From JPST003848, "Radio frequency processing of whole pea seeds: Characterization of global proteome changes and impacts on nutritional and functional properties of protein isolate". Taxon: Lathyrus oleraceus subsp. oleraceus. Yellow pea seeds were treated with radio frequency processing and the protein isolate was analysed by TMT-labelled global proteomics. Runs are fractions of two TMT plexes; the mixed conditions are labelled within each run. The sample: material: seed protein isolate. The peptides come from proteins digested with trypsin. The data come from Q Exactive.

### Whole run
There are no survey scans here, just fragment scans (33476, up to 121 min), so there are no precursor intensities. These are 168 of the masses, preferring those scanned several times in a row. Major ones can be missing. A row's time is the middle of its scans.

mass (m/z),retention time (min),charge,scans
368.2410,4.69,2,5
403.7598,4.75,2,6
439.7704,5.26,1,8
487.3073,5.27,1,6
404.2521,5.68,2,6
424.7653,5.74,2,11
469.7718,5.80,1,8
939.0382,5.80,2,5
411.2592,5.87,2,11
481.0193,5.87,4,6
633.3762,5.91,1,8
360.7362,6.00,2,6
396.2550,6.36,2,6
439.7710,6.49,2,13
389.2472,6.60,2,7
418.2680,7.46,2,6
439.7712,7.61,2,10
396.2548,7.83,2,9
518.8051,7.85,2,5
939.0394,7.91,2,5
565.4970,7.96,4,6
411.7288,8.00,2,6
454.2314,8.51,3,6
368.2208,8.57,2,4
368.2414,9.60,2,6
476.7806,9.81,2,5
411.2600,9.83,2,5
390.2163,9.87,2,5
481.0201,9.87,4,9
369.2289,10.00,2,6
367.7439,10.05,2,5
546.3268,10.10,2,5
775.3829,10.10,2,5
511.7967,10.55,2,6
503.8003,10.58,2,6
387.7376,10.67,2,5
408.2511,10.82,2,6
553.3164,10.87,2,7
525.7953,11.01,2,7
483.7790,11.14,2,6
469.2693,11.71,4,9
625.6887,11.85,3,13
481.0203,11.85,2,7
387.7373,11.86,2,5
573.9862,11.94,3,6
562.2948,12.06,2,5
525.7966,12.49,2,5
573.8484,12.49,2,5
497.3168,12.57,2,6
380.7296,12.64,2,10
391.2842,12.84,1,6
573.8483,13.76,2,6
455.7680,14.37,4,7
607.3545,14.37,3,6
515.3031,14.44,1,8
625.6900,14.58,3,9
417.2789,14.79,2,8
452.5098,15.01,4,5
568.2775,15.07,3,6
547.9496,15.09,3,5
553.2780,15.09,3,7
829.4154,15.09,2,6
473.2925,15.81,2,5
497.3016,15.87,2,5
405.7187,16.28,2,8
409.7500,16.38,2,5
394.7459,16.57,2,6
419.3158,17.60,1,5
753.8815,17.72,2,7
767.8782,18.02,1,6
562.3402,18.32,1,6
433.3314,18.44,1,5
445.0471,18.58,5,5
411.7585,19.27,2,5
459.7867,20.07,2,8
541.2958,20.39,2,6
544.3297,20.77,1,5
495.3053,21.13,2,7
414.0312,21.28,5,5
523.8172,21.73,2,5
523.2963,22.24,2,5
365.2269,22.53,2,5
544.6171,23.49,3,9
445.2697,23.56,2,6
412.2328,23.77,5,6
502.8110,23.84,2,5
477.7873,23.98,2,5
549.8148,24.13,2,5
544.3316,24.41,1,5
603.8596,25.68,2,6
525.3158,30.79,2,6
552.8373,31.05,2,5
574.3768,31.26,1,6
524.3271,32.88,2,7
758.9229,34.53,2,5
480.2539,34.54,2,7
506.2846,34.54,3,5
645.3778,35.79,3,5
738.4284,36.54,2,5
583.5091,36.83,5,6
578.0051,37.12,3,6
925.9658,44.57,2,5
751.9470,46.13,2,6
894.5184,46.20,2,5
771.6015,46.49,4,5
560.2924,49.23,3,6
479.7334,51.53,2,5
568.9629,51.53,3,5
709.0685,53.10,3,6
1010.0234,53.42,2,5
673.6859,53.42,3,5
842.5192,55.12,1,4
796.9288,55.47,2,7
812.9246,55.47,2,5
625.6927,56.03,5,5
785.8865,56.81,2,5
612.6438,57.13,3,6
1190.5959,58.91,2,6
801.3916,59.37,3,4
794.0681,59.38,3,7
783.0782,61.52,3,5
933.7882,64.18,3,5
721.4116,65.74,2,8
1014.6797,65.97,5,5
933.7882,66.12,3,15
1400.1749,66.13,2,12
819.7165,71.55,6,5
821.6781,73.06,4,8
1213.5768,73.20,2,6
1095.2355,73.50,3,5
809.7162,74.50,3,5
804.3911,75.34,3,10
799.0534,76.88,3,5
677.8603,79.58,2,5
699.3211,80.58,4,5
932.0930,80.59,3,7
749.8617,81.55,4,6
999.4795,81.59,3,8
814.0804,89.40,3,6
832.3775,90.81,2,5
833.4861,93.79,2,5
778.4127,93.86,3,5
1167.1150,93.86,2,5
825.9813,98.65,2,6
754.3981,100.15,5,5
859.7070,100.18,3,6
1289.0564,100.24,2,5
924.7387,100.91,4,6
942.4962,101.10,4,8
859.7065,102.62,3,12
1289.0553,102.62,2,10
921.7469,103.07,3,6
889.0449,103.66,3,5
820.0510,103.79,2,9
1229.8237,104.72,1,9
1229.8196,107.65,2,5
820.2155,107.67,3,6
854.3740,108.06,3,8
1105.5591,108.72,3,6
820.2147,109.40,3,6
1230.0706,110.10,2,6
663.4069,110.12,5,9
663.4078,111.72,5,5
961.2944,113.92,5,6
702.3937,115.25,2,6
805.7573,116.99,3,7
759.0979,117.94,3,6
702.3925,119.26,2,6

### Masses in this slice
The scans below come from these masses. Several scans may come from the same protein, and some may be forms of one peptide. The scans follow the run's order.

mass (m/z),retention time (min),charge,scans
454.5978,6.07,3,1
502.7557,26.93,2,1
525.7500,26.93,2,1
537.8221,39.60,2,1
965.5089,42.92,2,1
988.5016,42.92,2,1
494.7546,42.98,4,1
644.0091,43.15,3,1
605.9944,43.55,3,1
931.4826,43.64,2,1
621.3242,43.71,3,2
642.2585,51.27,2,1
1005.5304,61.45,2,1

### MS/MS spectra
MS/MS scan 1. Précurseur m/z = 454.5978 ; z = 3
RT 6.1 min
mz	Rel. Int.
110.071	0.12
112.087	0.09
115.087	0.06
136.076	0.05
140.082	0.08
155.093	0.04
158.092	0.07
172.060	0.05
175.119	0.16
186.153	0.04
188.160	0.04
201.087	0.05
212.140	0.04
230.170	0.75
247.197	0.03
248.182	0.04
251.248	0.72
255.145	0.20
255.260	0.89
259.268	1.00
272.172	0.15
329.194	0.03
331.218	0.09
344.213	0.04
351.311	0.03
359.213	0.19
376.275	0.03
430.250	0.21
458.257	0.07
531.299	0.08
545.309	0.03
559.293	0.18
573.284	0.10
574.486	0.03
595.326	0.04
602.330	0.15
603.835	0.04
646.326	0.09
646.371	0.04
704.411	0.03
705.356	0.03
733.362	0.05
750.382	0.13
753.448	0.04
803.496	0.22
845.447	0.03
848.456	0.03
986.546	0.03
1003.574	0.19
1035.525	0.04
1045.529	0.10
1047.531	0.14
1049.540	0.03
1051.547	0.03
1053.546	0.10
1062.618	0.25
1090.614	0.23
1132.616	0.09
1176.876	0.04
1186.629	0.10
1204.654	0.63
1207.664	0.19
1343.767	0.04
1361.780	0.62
Ranking:
#1 [TMT6plex]-EAESSK[TMT6plex]PR | 99%
Fragment matches:
imm. R-NH3	112.087
y1-NH3	158.092
y1	175.119
intact tag	230.170
y2-NH3	255.145
y2	272.172
a1	331.218
b1	359.213
b2	430.250
y6-NH3²⁺	458.257
a3	531.299
b3	559.293
b4	646.326
b5	733.362
y5	803.496
y7-NH3	986.546
y7	1003.574
a6	1062.618
b6	1090.614
precursor	1361.780

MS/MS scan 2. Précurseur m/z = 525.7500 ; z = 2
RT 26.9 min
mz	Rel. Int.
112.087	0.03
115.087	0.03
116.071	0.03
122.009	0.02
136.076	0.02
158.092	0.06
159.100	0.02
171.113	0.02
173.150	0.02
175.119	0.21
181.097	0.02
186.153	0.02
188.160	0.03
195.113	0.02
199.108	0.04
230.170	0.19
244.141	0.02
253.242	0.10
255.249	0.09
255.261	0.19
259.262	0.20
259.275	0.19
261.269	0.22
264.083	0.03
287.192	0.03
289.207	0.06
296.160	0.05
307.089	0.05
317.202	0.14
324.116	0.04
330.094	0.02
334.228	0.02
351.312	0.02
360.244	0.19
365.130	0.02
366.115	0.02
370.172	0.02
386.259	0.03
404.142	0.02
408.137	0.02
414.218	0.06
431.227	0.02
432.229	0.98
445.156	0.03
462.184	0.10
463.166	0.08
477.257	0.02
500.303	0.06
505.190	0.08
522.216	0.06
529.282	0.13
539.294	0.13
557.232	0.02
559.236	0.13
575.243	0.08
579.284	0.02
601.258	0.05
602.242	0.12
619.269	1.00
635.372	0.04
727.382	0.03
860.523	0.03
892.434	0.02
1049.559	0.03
Ranking:
#1 [+229.1629]-SDPPTC[+45.9877]R | 90%
Fragment matches:
imm. R-NH3	112.087
y1-NH3	158.092
internal-PT-CO	171.113
y1	175.119
internal-PT-H2O	181.097
internal-PP	195.113
internal-PT	199.108
intact tag	230.170
a1	289.207
internal-PPT	296.160
y2-NH3	307.089
b1	317.202
y2	324.116
y3-NH3	408.137
b2-H2O	414.218
b2	432.229
internal-PPTC[+45.9877]	445.156
y4-NH3	505.190
y4	522.216
b3	529.282
y5-H2O	601.258
y5-NH3	602.242
y5	619.269
b5	727.382

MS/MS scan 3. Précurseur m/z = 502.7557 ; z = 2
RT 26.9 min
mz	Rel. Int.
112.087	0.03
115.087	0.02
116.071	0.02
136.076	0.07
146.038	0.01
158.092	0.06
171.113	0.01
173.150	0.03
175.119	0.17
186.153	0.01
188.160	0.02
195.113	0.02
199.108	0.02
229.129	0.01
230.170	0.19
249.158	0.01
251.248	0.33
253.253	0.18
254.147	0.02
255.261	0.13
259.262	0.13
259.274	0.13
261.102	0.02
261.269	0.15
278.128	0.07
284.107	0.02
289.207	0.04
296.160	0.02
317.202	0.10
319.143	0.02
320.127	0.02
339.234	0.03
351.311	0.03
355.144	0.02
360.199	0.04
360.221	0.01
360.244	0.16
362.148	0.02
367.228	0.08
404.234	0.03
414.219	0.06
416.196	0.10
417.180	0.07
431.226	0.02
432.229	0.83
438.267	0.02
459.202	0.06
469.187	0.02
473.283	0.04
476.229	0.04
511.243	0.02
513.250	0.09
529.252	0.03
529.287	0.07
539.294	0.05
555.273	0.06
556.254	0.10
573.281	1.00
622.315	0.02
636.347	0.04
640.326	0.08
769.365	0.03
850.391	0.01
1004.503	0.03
Against scan 2, this peptide measures about 45.99 Da lighter. The peaks in common include scan 2's b1, b2, b3 and y1. Shifted by that mass: that scan's y2 to 278.128, y4 to 476.229, y5 to 573.281.
Ranking:
#1 [+229.1629]-SDPPTCR | 55%
#2 something unlisted | 45%
Fragment matches:
imm. R-NH3	112.087
y1-NH3	158.092
internal-PT-CO	171.113
y1	175.119
internal-PP	195.113
internal-PT	199.108
intact tag	230.170
y2-NH3	261.102
y2	278.128
a1	289.207
internal-PPT	296.160
b1	317.202
y3-NH3	362.148
a2	404.234
b2-H2O	414.219
b2	432.229
y4-NH3	459.202
y4	476.229
b3	529.287
y5-H2O	555.273
y5-NH3	556.254
y5	573.281
precursor	1004.503

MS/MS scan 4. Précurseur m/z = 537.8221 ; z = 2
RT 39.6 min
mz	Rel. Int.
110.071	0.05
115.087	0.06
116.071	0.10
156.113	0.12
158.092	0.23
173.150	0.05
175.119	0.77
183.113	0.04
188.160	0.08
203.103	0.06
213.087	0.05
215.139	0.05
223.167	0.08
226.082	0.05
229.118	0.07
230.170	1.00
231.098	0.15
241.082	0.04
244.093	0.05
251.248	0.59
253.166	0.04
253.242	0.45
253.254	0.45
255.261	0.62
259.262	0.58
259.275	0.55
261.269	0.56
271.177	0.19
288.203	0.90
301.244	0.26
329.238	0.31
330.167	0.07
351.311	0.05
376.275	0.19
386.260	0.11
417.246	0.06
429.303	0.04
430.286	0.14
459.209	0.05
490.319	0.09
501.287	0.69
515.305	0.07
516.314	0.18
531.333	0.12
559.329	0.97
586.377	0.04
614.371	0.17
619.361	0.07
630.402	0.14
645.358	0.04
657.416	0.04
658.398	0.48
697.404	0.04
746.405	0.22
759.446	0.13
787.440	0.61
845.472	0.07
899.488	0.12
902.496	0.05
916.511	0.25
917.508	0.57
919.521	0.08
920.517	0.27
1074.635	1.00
Ranking:
#1 [TMT6plex]-VTEVELR | 99%
Fragment matches:
y1-NH3	158.092
y1	175.119
intact tag	230.170
y2-NH3	271.177
y2	288.203
a1	301.244
b1	329.238
internal-TEV	330.167
y3	417.246
b2	430.286
internal-TEVE	459.209
y4	516.314
a3	531.333
b3	559.329
a4	630.402
y5	645.358
b4	658.398
y6	746.405
a5	759.446
b5	787.440
precursor	1074.635

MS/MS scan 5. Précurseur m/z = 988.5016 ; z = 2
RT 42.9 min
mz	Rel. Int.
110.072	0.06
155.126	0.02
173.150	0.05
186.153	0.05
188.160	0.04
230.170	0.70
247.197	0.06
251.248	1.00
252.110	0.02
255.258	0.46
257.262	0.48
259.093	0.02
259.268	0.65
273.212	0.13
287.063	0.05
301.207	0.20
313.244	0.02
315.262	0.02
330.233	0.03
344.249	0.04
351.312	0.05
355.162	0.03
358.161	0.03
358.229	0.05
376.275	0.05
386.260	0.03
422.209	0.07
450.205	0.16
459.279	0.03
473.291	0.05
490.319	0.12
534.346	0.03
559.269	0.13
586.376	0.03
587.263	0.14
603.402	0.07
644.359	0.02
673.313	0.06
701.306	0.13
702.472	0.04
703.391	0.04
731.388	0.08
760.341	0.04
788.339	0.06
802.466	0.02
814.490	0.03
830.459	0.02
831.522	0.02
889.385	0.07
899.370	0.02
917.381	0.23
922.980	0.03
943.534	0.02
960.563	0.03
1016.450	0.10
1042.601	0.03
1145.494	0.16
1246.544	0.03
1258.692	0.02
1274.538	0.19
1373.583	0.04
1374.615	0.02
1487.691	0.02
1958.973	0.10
Ranking:
#1 [+229.1629]-AC[+45.9877]HNSEVEEVIK[+229.1629]N | 90%
Fragment matches:
imm. H	110.072
intact tag	230.170
a1	273.212
b1	301.207
internal-EVE	358.161
a2	422.209
b2	450.205
y2-NH3	473.291
y2	490.319
a3	559.269
y3-NH3	586.376
b3	587.263
y3	603.402
a4	673.313
b4	701.306
y4	702.472
a5	760.341
b5	788.339
y5-NH3	814.490
y5	831.522
a6	889.385
b6-H2O	899.370
b6	917.381
y6-NH3	943.534
y6	960.563
b7	1016.450
y7-NH3	1042.601
b8	1145.494
a9	1246.544
b9	1274.538

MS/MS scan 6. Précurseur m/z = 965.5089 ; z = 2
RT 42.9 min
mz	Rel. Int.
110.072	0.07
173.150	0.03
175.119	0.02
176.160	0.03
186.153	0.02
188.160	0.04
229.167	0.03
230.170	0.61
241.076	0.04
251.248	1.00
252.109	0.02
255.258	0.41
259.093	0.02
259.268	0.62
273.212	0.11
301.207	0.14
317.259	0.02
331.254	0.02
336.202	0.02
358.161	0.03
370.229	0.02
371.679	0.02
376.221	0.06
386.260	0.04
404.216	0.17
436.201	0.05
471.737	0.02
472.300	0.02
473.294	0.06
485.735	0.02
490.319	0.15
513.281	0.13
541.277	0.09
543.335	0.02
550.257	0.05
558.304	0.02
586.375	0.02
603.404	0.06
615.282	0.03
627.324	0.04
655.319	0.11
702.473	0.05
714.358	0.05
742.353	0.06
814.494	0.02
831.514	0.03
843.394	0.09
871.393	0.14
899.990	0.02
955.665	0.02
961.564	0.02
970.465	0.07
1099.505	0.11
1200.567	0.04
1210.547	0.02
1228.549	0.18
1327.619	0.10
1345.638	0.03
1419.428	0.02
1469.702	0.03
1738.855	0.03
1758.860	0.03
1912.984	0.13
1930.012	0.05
Against scan 5, this peptide measures about 45.99 Da lighter. The peaks in common include scan 5's b1, y2, y3, y4 and y5. Shifted by that mass: scan 5's b2 to 404.216, b3 to 541.277, b4 to 655.319, b5 to 742.353, b6 to 871.393.
Ranking:
#1 [+229.1629]-ACHNSEVEEVIK[+229.1629]N | 90%
Fragment matches:
imm. H	110.072
intact tag	230.170
a1	273.212
b1	301.207
internal-EVE	358.161
a2	376.221
b2	404.216
b6²⁺	436.201
y2-NH3	473.294
b7²⁺	485.735
y2	490.319
a3	513.281
b3	541.277
b8²⁺	550.257
y3-NH3	586.375
y3	603.404
a4	627.324
b4	655.319
y4	702.473
a5	714.358
b5	742.353
y5-NH3	814.494
y5	831.514
a6	843.394
b6	871.393
b7	970.465
b8	1099.505
b9-H2O	1210.547
b9	1228.549
b10	1327.619
precursor	1930.012

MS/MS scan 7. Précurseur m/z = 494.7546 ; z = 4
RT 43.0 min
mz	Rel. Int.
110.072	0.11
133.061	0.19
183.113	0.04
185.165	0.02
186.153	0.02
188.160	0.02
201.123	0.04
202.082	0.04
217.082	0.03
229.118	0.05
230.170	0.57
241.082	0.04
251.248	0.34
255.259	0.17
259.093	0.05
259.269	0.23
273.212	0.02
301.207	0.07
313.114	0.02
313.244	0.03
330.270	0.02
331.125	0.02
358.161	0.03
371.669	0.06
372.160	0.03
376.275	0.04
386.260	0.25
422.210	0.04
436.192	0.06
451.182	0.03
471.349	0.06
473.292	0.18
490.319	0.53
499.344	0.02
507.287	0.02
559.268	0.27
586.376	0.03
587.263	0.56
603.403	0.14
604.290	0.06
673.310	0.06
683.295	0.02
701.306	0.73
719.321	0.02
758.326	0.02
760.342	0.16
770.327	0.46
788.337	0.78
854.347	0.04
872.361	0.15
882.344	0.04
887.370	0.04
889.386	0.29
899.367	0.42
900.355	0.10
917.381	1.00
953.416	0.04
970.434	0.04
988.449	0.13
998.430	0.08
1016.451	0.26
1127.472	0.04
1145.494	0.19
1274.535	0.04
The same neutral mass as scan 5, at another charge and at about the same time. Shared peaks include that scan's b4, b5, b6, b7, b8, b9, y2 and y3.
Ranking:
#1 [+229.1629]-AC[+45.9877]HNSEVEEVIK[+229.1629]N | 90%
Fragment matches:
imm. H	110.072
y1	133.061
internal-EV-CO	201.123
internal-NS	202.082
internal-SE	217.082
internal-EV	229.118
intact tag	230.170
internal-EE-H2O	241.082
internal-EE	259.093
a1	273.212
b1	301.207
internal-NSE-H2O	313.114
internal-NSE	331.125
internal-EVE	358.161
a2	422.210
internal-IK[+229.1629]	471.349
y2-NH3	473.292
y2	490.319
y12³⁺	559.268
y3-NH3	586.376
b3	587.263
y3	603.403
a4	673.310
b4-H2O	683.295
b4	701.306
a5	760.342
b5-H2O	770.327
b5	788.337
a6	889.386
b6-H2O	899.367
b6-NH3	900.355
b6	917.381
a7	988.449
b7-H2O	998.430
b7	1016.451
b8-H2O	1127.472
b8	1145.494
b9	1274.535

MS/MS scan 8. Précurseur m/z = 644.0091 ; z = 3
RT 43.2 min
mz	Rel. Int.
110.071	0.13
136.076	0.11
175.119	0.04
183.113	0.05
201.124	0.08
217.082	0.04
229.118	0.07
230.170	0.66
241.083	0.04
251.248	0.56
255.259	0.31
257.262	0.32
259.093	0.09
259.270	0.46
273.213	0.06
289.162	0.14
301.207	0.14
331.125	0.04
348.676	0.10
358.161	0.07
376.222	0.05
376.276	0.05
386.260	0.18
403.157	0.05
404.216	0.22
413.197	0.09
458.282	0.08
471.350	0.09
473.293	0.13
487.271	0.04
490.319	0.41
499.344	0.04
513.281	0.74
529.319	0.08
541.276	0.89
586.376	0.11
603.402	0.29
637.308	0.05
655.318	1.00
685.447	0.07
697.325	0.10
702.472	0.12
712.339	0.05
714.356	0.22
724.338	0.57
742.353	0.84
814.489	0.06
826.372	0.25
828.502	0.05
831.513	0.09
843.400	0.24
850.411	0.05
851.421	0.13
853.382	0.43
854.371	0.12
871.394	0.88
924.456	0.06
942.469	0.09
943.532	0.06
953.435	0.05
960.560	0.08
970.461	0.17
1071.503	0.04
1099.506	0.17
Same neutral mass as scan 6, at another charge and at about the same time. Recurring here: scan 6's b5, b6, b7, b8, y2, y3, y4 and y5.
Ranking:
#1 [+229.1629]-ACHNSEVEEVIK[+229.1629]N | 90%
Fragment matches:
imm. H	110.071
internal-EV-CO	201.124
internal-SE	217.082
internal-EV	229.118
intact tag	230.170
internal-EE-H2O	241.083
internal-EE	259.093
a1	273.213
b1	301.207
internal-NSE	331.125
internal-EVE	358.161
a2	376.222
b2	404.216
internal-IK[+229.1629]	471.350
y2-NH3	473.293
y2	490.319
a3	513.281
b3	541.276
y3-NH3	586.376
y3	603.402
b4-H2O	637.308
b4	655.318
y4-NH3	685.447
y4	702.472
b11-NH3²⁺	712.339
a5	714.356
b5-H2O	724.338
b5	742.353
y5-NH3	814.489
y5	831.513
a6	843.400
b6-H2O	853.382
b6-NH3	854.371
b6	871.394
a7	942.469
y6-NH3	943.532
b7-NH3	953.435
y6	960.560
b7	970.461
a8	1071.503
b8	1099.506

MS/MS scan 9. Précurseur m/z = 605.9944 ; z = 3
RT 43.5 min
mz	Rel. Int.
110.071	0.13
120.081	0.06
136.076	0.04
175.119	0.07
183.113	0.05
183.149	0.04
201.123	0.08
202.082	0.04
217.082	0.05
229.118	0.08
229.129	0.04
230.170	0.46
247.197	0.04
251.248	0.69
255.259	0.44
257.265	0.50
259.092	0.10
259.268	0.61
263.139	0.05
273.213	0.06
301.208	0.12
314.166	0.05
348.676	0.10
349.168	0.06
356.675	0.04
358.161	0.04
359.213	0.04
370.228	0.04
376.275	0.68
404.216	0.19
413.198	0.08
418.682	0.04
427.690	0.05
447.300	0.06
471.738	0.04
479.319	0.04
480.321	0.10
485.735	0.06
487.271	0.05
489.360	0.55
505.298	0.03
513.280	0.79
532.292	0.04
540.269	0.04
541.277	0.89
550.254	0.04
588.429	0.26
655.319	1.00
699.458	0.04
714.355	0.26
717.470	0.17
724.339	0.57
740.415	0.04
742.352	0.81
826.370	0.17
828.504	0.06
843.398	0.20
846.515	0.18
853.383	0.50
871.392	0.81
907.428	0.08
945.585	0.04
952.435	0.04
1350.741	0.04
Compared with scan 6, the neutral mass is about 114.04 Da lighter. Shared peaks include scan 6's b1, b2, b3, b4, b5, b6, b7²⁺ and b8²⁺. Shifted by that mass: scan 6's y2 to 376.275 (y1 here), y3 to 489.360 (y2 here), y4 to 588.429 (y3 here), y5 to 717.470 (y4 here).
Ranking:
#1 [+229.1629]-ACHNSEVEEVIK[+229.1629] | 90%
Fragment matches:
imm. H	110.071
internal-EV-CO	201.123
internal-NS	202.082
internal-SE	217.082
internal-EV	229.118
intact tag	230.170
internal-EE	259.092
a1	273.213
b1	301.208
internal-EVE	358.161
y1	376.275
b2	404.216
b6-NH3²⁺	427.690
b7²⁺	485.735
y2	489.360
a3	513.280
b3	541.277
b8²⁺	550.254
y3	588.429
b4	655.319
y4-H2O	699.458
a5	714.355
y4	717.470
b5-H2O	724.339
b5	742.352
y5-H2O	828.504
a6	843.398
y5	846.515
b6-H2O	853.383
b6	871.392
y6	945.585

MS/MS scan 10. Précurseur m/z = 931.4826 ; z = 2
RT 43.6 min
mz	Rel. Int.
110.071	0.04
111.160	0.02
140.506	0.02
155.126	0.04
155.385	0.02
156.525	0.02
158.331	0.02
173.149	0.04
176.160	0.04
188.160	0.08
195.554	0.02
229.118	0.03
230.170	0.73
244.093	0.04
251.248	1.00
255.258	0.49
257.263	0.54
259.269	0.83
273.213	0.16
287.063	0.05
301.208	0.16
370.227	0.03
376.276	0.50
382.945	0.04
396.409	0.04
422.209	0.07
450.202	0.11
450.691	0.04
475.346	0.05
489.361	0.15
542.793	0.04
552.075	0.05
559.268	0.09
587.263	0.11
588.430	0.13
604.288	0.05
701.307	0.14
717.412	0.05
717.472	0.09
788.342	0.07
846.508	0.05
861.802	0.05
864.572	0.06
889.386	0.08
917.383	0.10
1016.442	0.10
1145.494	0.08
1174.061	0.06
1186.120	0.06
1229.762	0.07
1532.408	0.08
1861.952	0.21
Against scan 9, the neutral mass is about 45.99 Da heavier. Recurring here: scan 9's b1, y1, y2, y3, y4 and y5. Moved by the same mass: that scan's b2 to 450.202, b3 to 587.263, b4 to 701.307, b5 to 788.342, b6 to 917.383.
Ranking:
#1 [+229.1629]-AC[+45.9877]HNSEVEEVIK[+229.1629] | 90%
Fragment matches:
imm. H	110.071
intact tag	230.170
a1	273.213
b1	301.208
y1	376.276
a2	422.209
b2	450.202
y2	489.361
a3	559.268
b3	587.263
y3	588.430
b4	701.307
y4	717.472
b5	788.342
y5	846.508
a6	889.386
b6	917.383
b7	1016.442
b8	1145.494
precursor	1861.952

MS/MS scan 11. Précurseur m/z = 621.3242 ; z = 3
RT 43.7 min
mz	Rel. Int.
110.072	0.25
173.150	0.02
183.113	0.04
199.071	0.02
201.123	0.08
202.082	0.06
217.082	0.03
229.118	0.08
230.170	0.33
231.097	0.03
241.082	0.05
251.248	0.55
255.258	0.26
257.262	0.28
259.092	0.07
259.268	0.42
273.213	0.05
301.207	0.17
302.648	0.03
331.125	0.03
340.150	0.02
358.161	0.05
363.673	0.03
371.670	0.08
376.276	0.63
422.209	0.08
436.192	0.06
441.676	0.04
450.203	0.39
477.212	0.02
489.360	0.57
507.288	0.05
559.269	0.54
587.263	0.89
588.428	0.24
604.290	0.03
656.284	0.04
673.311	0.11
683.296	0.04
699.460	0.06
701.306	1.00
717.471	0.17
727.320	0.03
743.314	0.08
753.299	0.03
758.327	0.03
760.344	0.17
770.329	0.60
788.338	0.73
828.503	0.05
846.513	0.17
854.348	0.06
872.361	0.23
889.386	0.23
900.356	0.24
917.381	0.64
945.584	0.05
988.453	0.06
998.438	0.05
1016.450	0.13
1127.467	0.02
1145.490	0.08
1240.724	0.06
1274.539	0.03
Same neutral mass as scan 10, in a different charge state and at about the same time. Shared peaks include that scan's b6, b7, b8, y1, y2, y3, y4 and y5.
Ranking:
#1 [+229.1629]-AC[+45.9877]HNSEVEEVIK[+229.1629] | 90%
Fragment matches:
imm. H	110.072
internal-SE-H2O	199.071
internal-EV-CO	201.123
internal-NS	202.082
internal-SE	217.082
internal-EV	229.118
intact tag	230.170
internal-EE-CO	231.097
internal-EE-H2O	241.082
internal-EE	259.092
a1	273.213
b1	301.207
internal-NSE	331.125
internal-EVE-H2O	340.150
internal-EVE	358.161
y1	376.276
a2	422.209
b2	450.203
y2	489.360
a3	559.269
b3	587.263
y3	588.428
a4	673.311
b4-H2O	683.296
y4-H2O	699.460
b4	701.306
y4	717.471
a5	760.344
b5-H2O	770.329
b5	788.338
y5-H2O	828.503
y5	846.513
a6	889.386
b6-NH3	900.356
b6	917.381
y6	945.584
a7	988.453
b7-H2O	998.438
b7	1016.450
b8	1145.490
b9	1274.539

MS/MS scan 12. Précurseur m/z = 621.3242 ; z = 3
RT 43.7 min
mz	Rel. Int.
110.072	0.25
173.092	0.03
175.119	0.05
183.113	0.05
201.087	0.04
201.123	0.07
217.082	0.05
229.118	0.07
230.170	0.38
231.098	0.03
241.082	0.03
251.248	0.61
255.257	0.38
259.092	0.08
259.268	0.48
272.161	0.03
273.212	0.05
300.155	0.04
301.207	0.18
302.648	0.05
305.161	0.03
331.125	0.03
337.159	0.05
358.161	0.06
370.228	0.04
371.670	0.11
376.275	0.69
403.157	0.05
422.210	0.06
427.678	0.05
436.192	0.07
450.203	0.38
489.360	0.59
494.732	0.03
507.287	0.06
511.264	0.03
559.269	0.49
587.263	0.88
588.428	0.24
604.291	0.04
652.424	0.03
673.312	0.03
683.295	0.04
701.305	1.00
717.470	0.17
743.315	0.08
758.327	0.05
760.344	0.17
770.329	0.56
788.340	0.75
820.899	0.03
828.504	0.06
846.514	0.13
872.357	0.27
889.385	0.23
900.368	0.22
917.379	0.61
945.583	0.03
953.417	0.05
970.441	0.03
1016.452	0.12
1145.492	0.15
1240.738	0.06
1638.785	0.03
Same precursor as scan 11 and at about the same time. Recurring here: scan 11's b7, b8, y1, y2, y3, y4, y5 and y6.
Ranking:
#1 [+229.1629]-AC[+45.9877]HNSEVEEVIK[+229.1629] | 90%
Fragment matches:
imm. H	110.072
internal-EV-CO	201.123
internal-SE	217.082
internal-EV	229.118
intact tag	230.170
internal-EE-CO	231.098
internal-EE-H2O	241.082
internal-EE	259.092
a1	273.212
b1	301.207
internal-NSE	331.125
internal-EVE	358.161
y1	376.275
a2	422.210
b2	450.203
y2	489.360
a3	559.269
b3	587.263
y3	588.428
a4	673.312
b4-H2O	683.295
b4	701.305
y4	717.470
a5	760.344
b5-H2O	770.329
b5	788.340
y5-H2O	828.504
y5	846.514
a6	889.385
b6	917.379
y6	945.583
b7	1016.452
b8	1145.492

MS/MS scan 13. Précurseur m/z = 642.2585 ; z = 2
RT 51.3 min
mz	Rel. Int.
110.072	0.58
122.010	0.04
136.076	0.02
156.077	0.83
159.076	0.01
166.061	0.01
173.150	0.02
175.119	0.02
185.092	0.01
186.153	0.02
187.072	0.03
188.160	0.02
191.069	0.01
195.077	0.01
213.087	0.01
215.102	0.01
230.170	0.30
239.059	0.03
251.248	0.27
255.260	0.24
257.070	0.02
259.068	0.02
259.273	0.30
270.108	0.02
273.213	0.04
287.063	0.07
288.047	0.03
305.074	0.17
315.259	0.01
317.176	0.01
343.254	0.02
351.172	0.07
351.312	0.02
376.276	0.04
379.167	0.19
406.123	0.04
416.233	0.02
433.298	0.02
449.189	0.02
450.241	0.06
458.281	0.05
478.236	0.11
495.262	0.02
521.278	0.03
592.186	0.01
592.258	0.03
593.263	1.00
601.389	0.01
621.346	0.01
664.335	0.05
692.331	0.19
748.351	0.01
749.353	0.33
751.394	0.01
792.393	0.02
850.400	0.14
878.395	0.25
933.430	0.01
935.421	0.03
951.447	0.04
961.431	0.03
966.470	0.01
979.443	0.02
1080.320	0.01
Ranking:
#1 [+229.1629]-C[+45.9877]VDVGETC[+45.9877]H | 90%
Fragment matches:
imm. H	110.072
y1	156.077
internal-GE-CO	159.076
internal-GE	187.072
internal-VD	215.102
intact tag	230.170
y2-H2O	287.063
y2	305.074
a1	351.172
b1	379.167
y3	406.123
a2	450.241
b2	478.236
y5	592.186
b3	593.263
a4	664.335
b4	692.331
b5	749.353
a6	850.400
b6	878.395
a7	951.447
b7-H2O	961.431
b7	979.443

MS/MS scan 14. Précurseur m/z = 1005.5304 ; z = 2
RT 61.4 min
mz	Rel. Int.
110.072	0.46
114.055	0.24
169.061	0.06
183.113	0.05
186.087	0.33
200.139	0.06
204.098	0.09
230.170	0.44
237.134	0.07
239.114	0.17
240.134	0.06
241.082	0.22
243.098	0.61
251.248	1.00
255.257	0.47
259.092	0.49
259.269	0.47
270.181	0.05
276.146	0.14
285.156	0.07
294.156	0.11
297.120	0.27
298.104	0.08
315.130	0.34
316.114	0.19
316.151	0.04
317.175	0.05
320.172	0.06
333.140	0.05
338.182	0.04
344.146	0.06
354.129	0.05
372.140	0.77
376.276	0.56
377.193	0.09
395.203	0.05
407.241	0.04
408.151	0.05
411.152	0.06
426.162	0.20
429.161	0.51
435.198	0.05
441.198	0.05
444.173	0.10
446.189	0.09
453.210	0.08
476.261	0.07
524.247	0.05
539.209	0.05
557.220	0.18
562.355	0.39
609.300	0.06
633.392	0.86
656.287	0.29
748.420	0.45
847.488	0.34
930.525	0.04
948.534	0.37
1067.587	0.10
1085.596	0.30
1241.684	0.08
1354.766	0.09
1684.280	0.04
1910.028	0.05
Ranking:
#1 [Acetyl]-AEEGQVIGVHTVDAWK[TMT6plex] | 99%
Fragment matches:
imm. H	110.072
b1	114.055
internal-GQ	186.087
intact tag	230.170
internal-VH	237.134
internal-HT	239.114
internal-EE-H2O	241.082
b2	243.098
internal-EE	259.092
internal-VIG	270.181
internal-GQV	285.156
internal-GVH	294.156
internal-EGQ-H2O	297.120
internal-EEG-H2O	298.104
internal-EGQ	315.130
internal-EEG	316.114
internal-TVD	316.151
internal-VHT-H2O	320.172
internal-VHT	338.182
a3	344.146
b3-H2O	354.129
b3	372.140
y1	376.276
internal-GVHT	395.203
internal-IGVH	407.241
b4-H2O	411.152
b4	429.161
internal-EEGQ	444.173
internal-HTVD	453.210
b5-H2O	539.209
b5	557.220
y2	562.355
y3	633.392
b6	656.287
y4	748.420
y5	847.488
y6-H2O	930.525
y6	948.534
y7-H2O	1067.587
y7	1085.596
y9	1241.684
y10	1354.766

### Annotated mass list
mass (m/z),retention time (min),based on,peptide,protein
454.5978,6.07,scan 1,[TMT6plex]-EAESSK[TMT6plex]PR,Coiled-coil domain-containing protein (A0A9D5ABG0)
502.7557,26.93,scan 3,[+229.1629]-SDPPTCR (uncertain),"TI572, if the peptide is right"
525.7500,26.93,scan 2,[+229.1629]-SDPPTC[+45.9877]R,TI572
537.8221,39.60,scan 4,[TMT6plex]-VTEVELR,Coiled-coil domain-containing protein (A0A9D5ABG0)
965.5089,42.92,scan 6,[+229.1629]-ACHNSEVEEVIK[+229.1629]N,TI572 (or a close relative)
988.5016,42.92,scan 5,[+229.1629]-AC[+45.9877]HNSEVEEVIK[+229.1629]N,TI572 (or a close relative)
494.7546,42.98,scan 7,[+229.1629]-AC[+45.9877]HNSEVEEVIK[+229.1629]N,TI572 (or a close relative)
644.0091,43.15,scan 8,[+229.1629]-ACHNSEVEEVIK[+229.1629]N,TI572 (or a close relative)
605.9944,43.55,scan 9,[+229.1629]-ACHNSEVEEVIK[+229.1629],TI572 (or a close relative)
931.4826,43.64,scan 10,[+229.1629]-AC[+45.9877]HNSEVEEVIK[+229.1629],TI572 (or a close relative)
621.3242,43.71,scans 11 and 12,[+229.1629]-AC[+45.9877]HNSEVEEVIK[+229.1629],TI572 (or a close relative)
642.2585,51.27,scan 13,[+229.1629]-C[+45.9877]VDVGETC[+45.9877]H,TI572 (or a close relative)
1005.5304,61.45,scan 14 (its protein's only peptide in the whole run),[Acetyl]-AEEGQVIGVHTVDAWK[TMT6plex],Thioredoxin h (Q8GUR9) (rests on one peptide)

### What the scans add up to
- Scans 1 and 4: 2 peptides of Coiled-coil domain-containing protein (KIW84_050018, A0A9D5ABG0). These scans cover residues 40-47 and 101-107 of its 226 residues.
- Scans 2, 5, 6, 7, 8, 9, 10, 11, 12 and 13: 4 peptides of Seed trypsin/chymotrypsin inhibitor TI5-72 (TI572, Q41066). These scans cover residues 59-74 and 102-114 of its 114 residues. 3 of the peptides could also come from a close relative. Scan 3 may belong here too.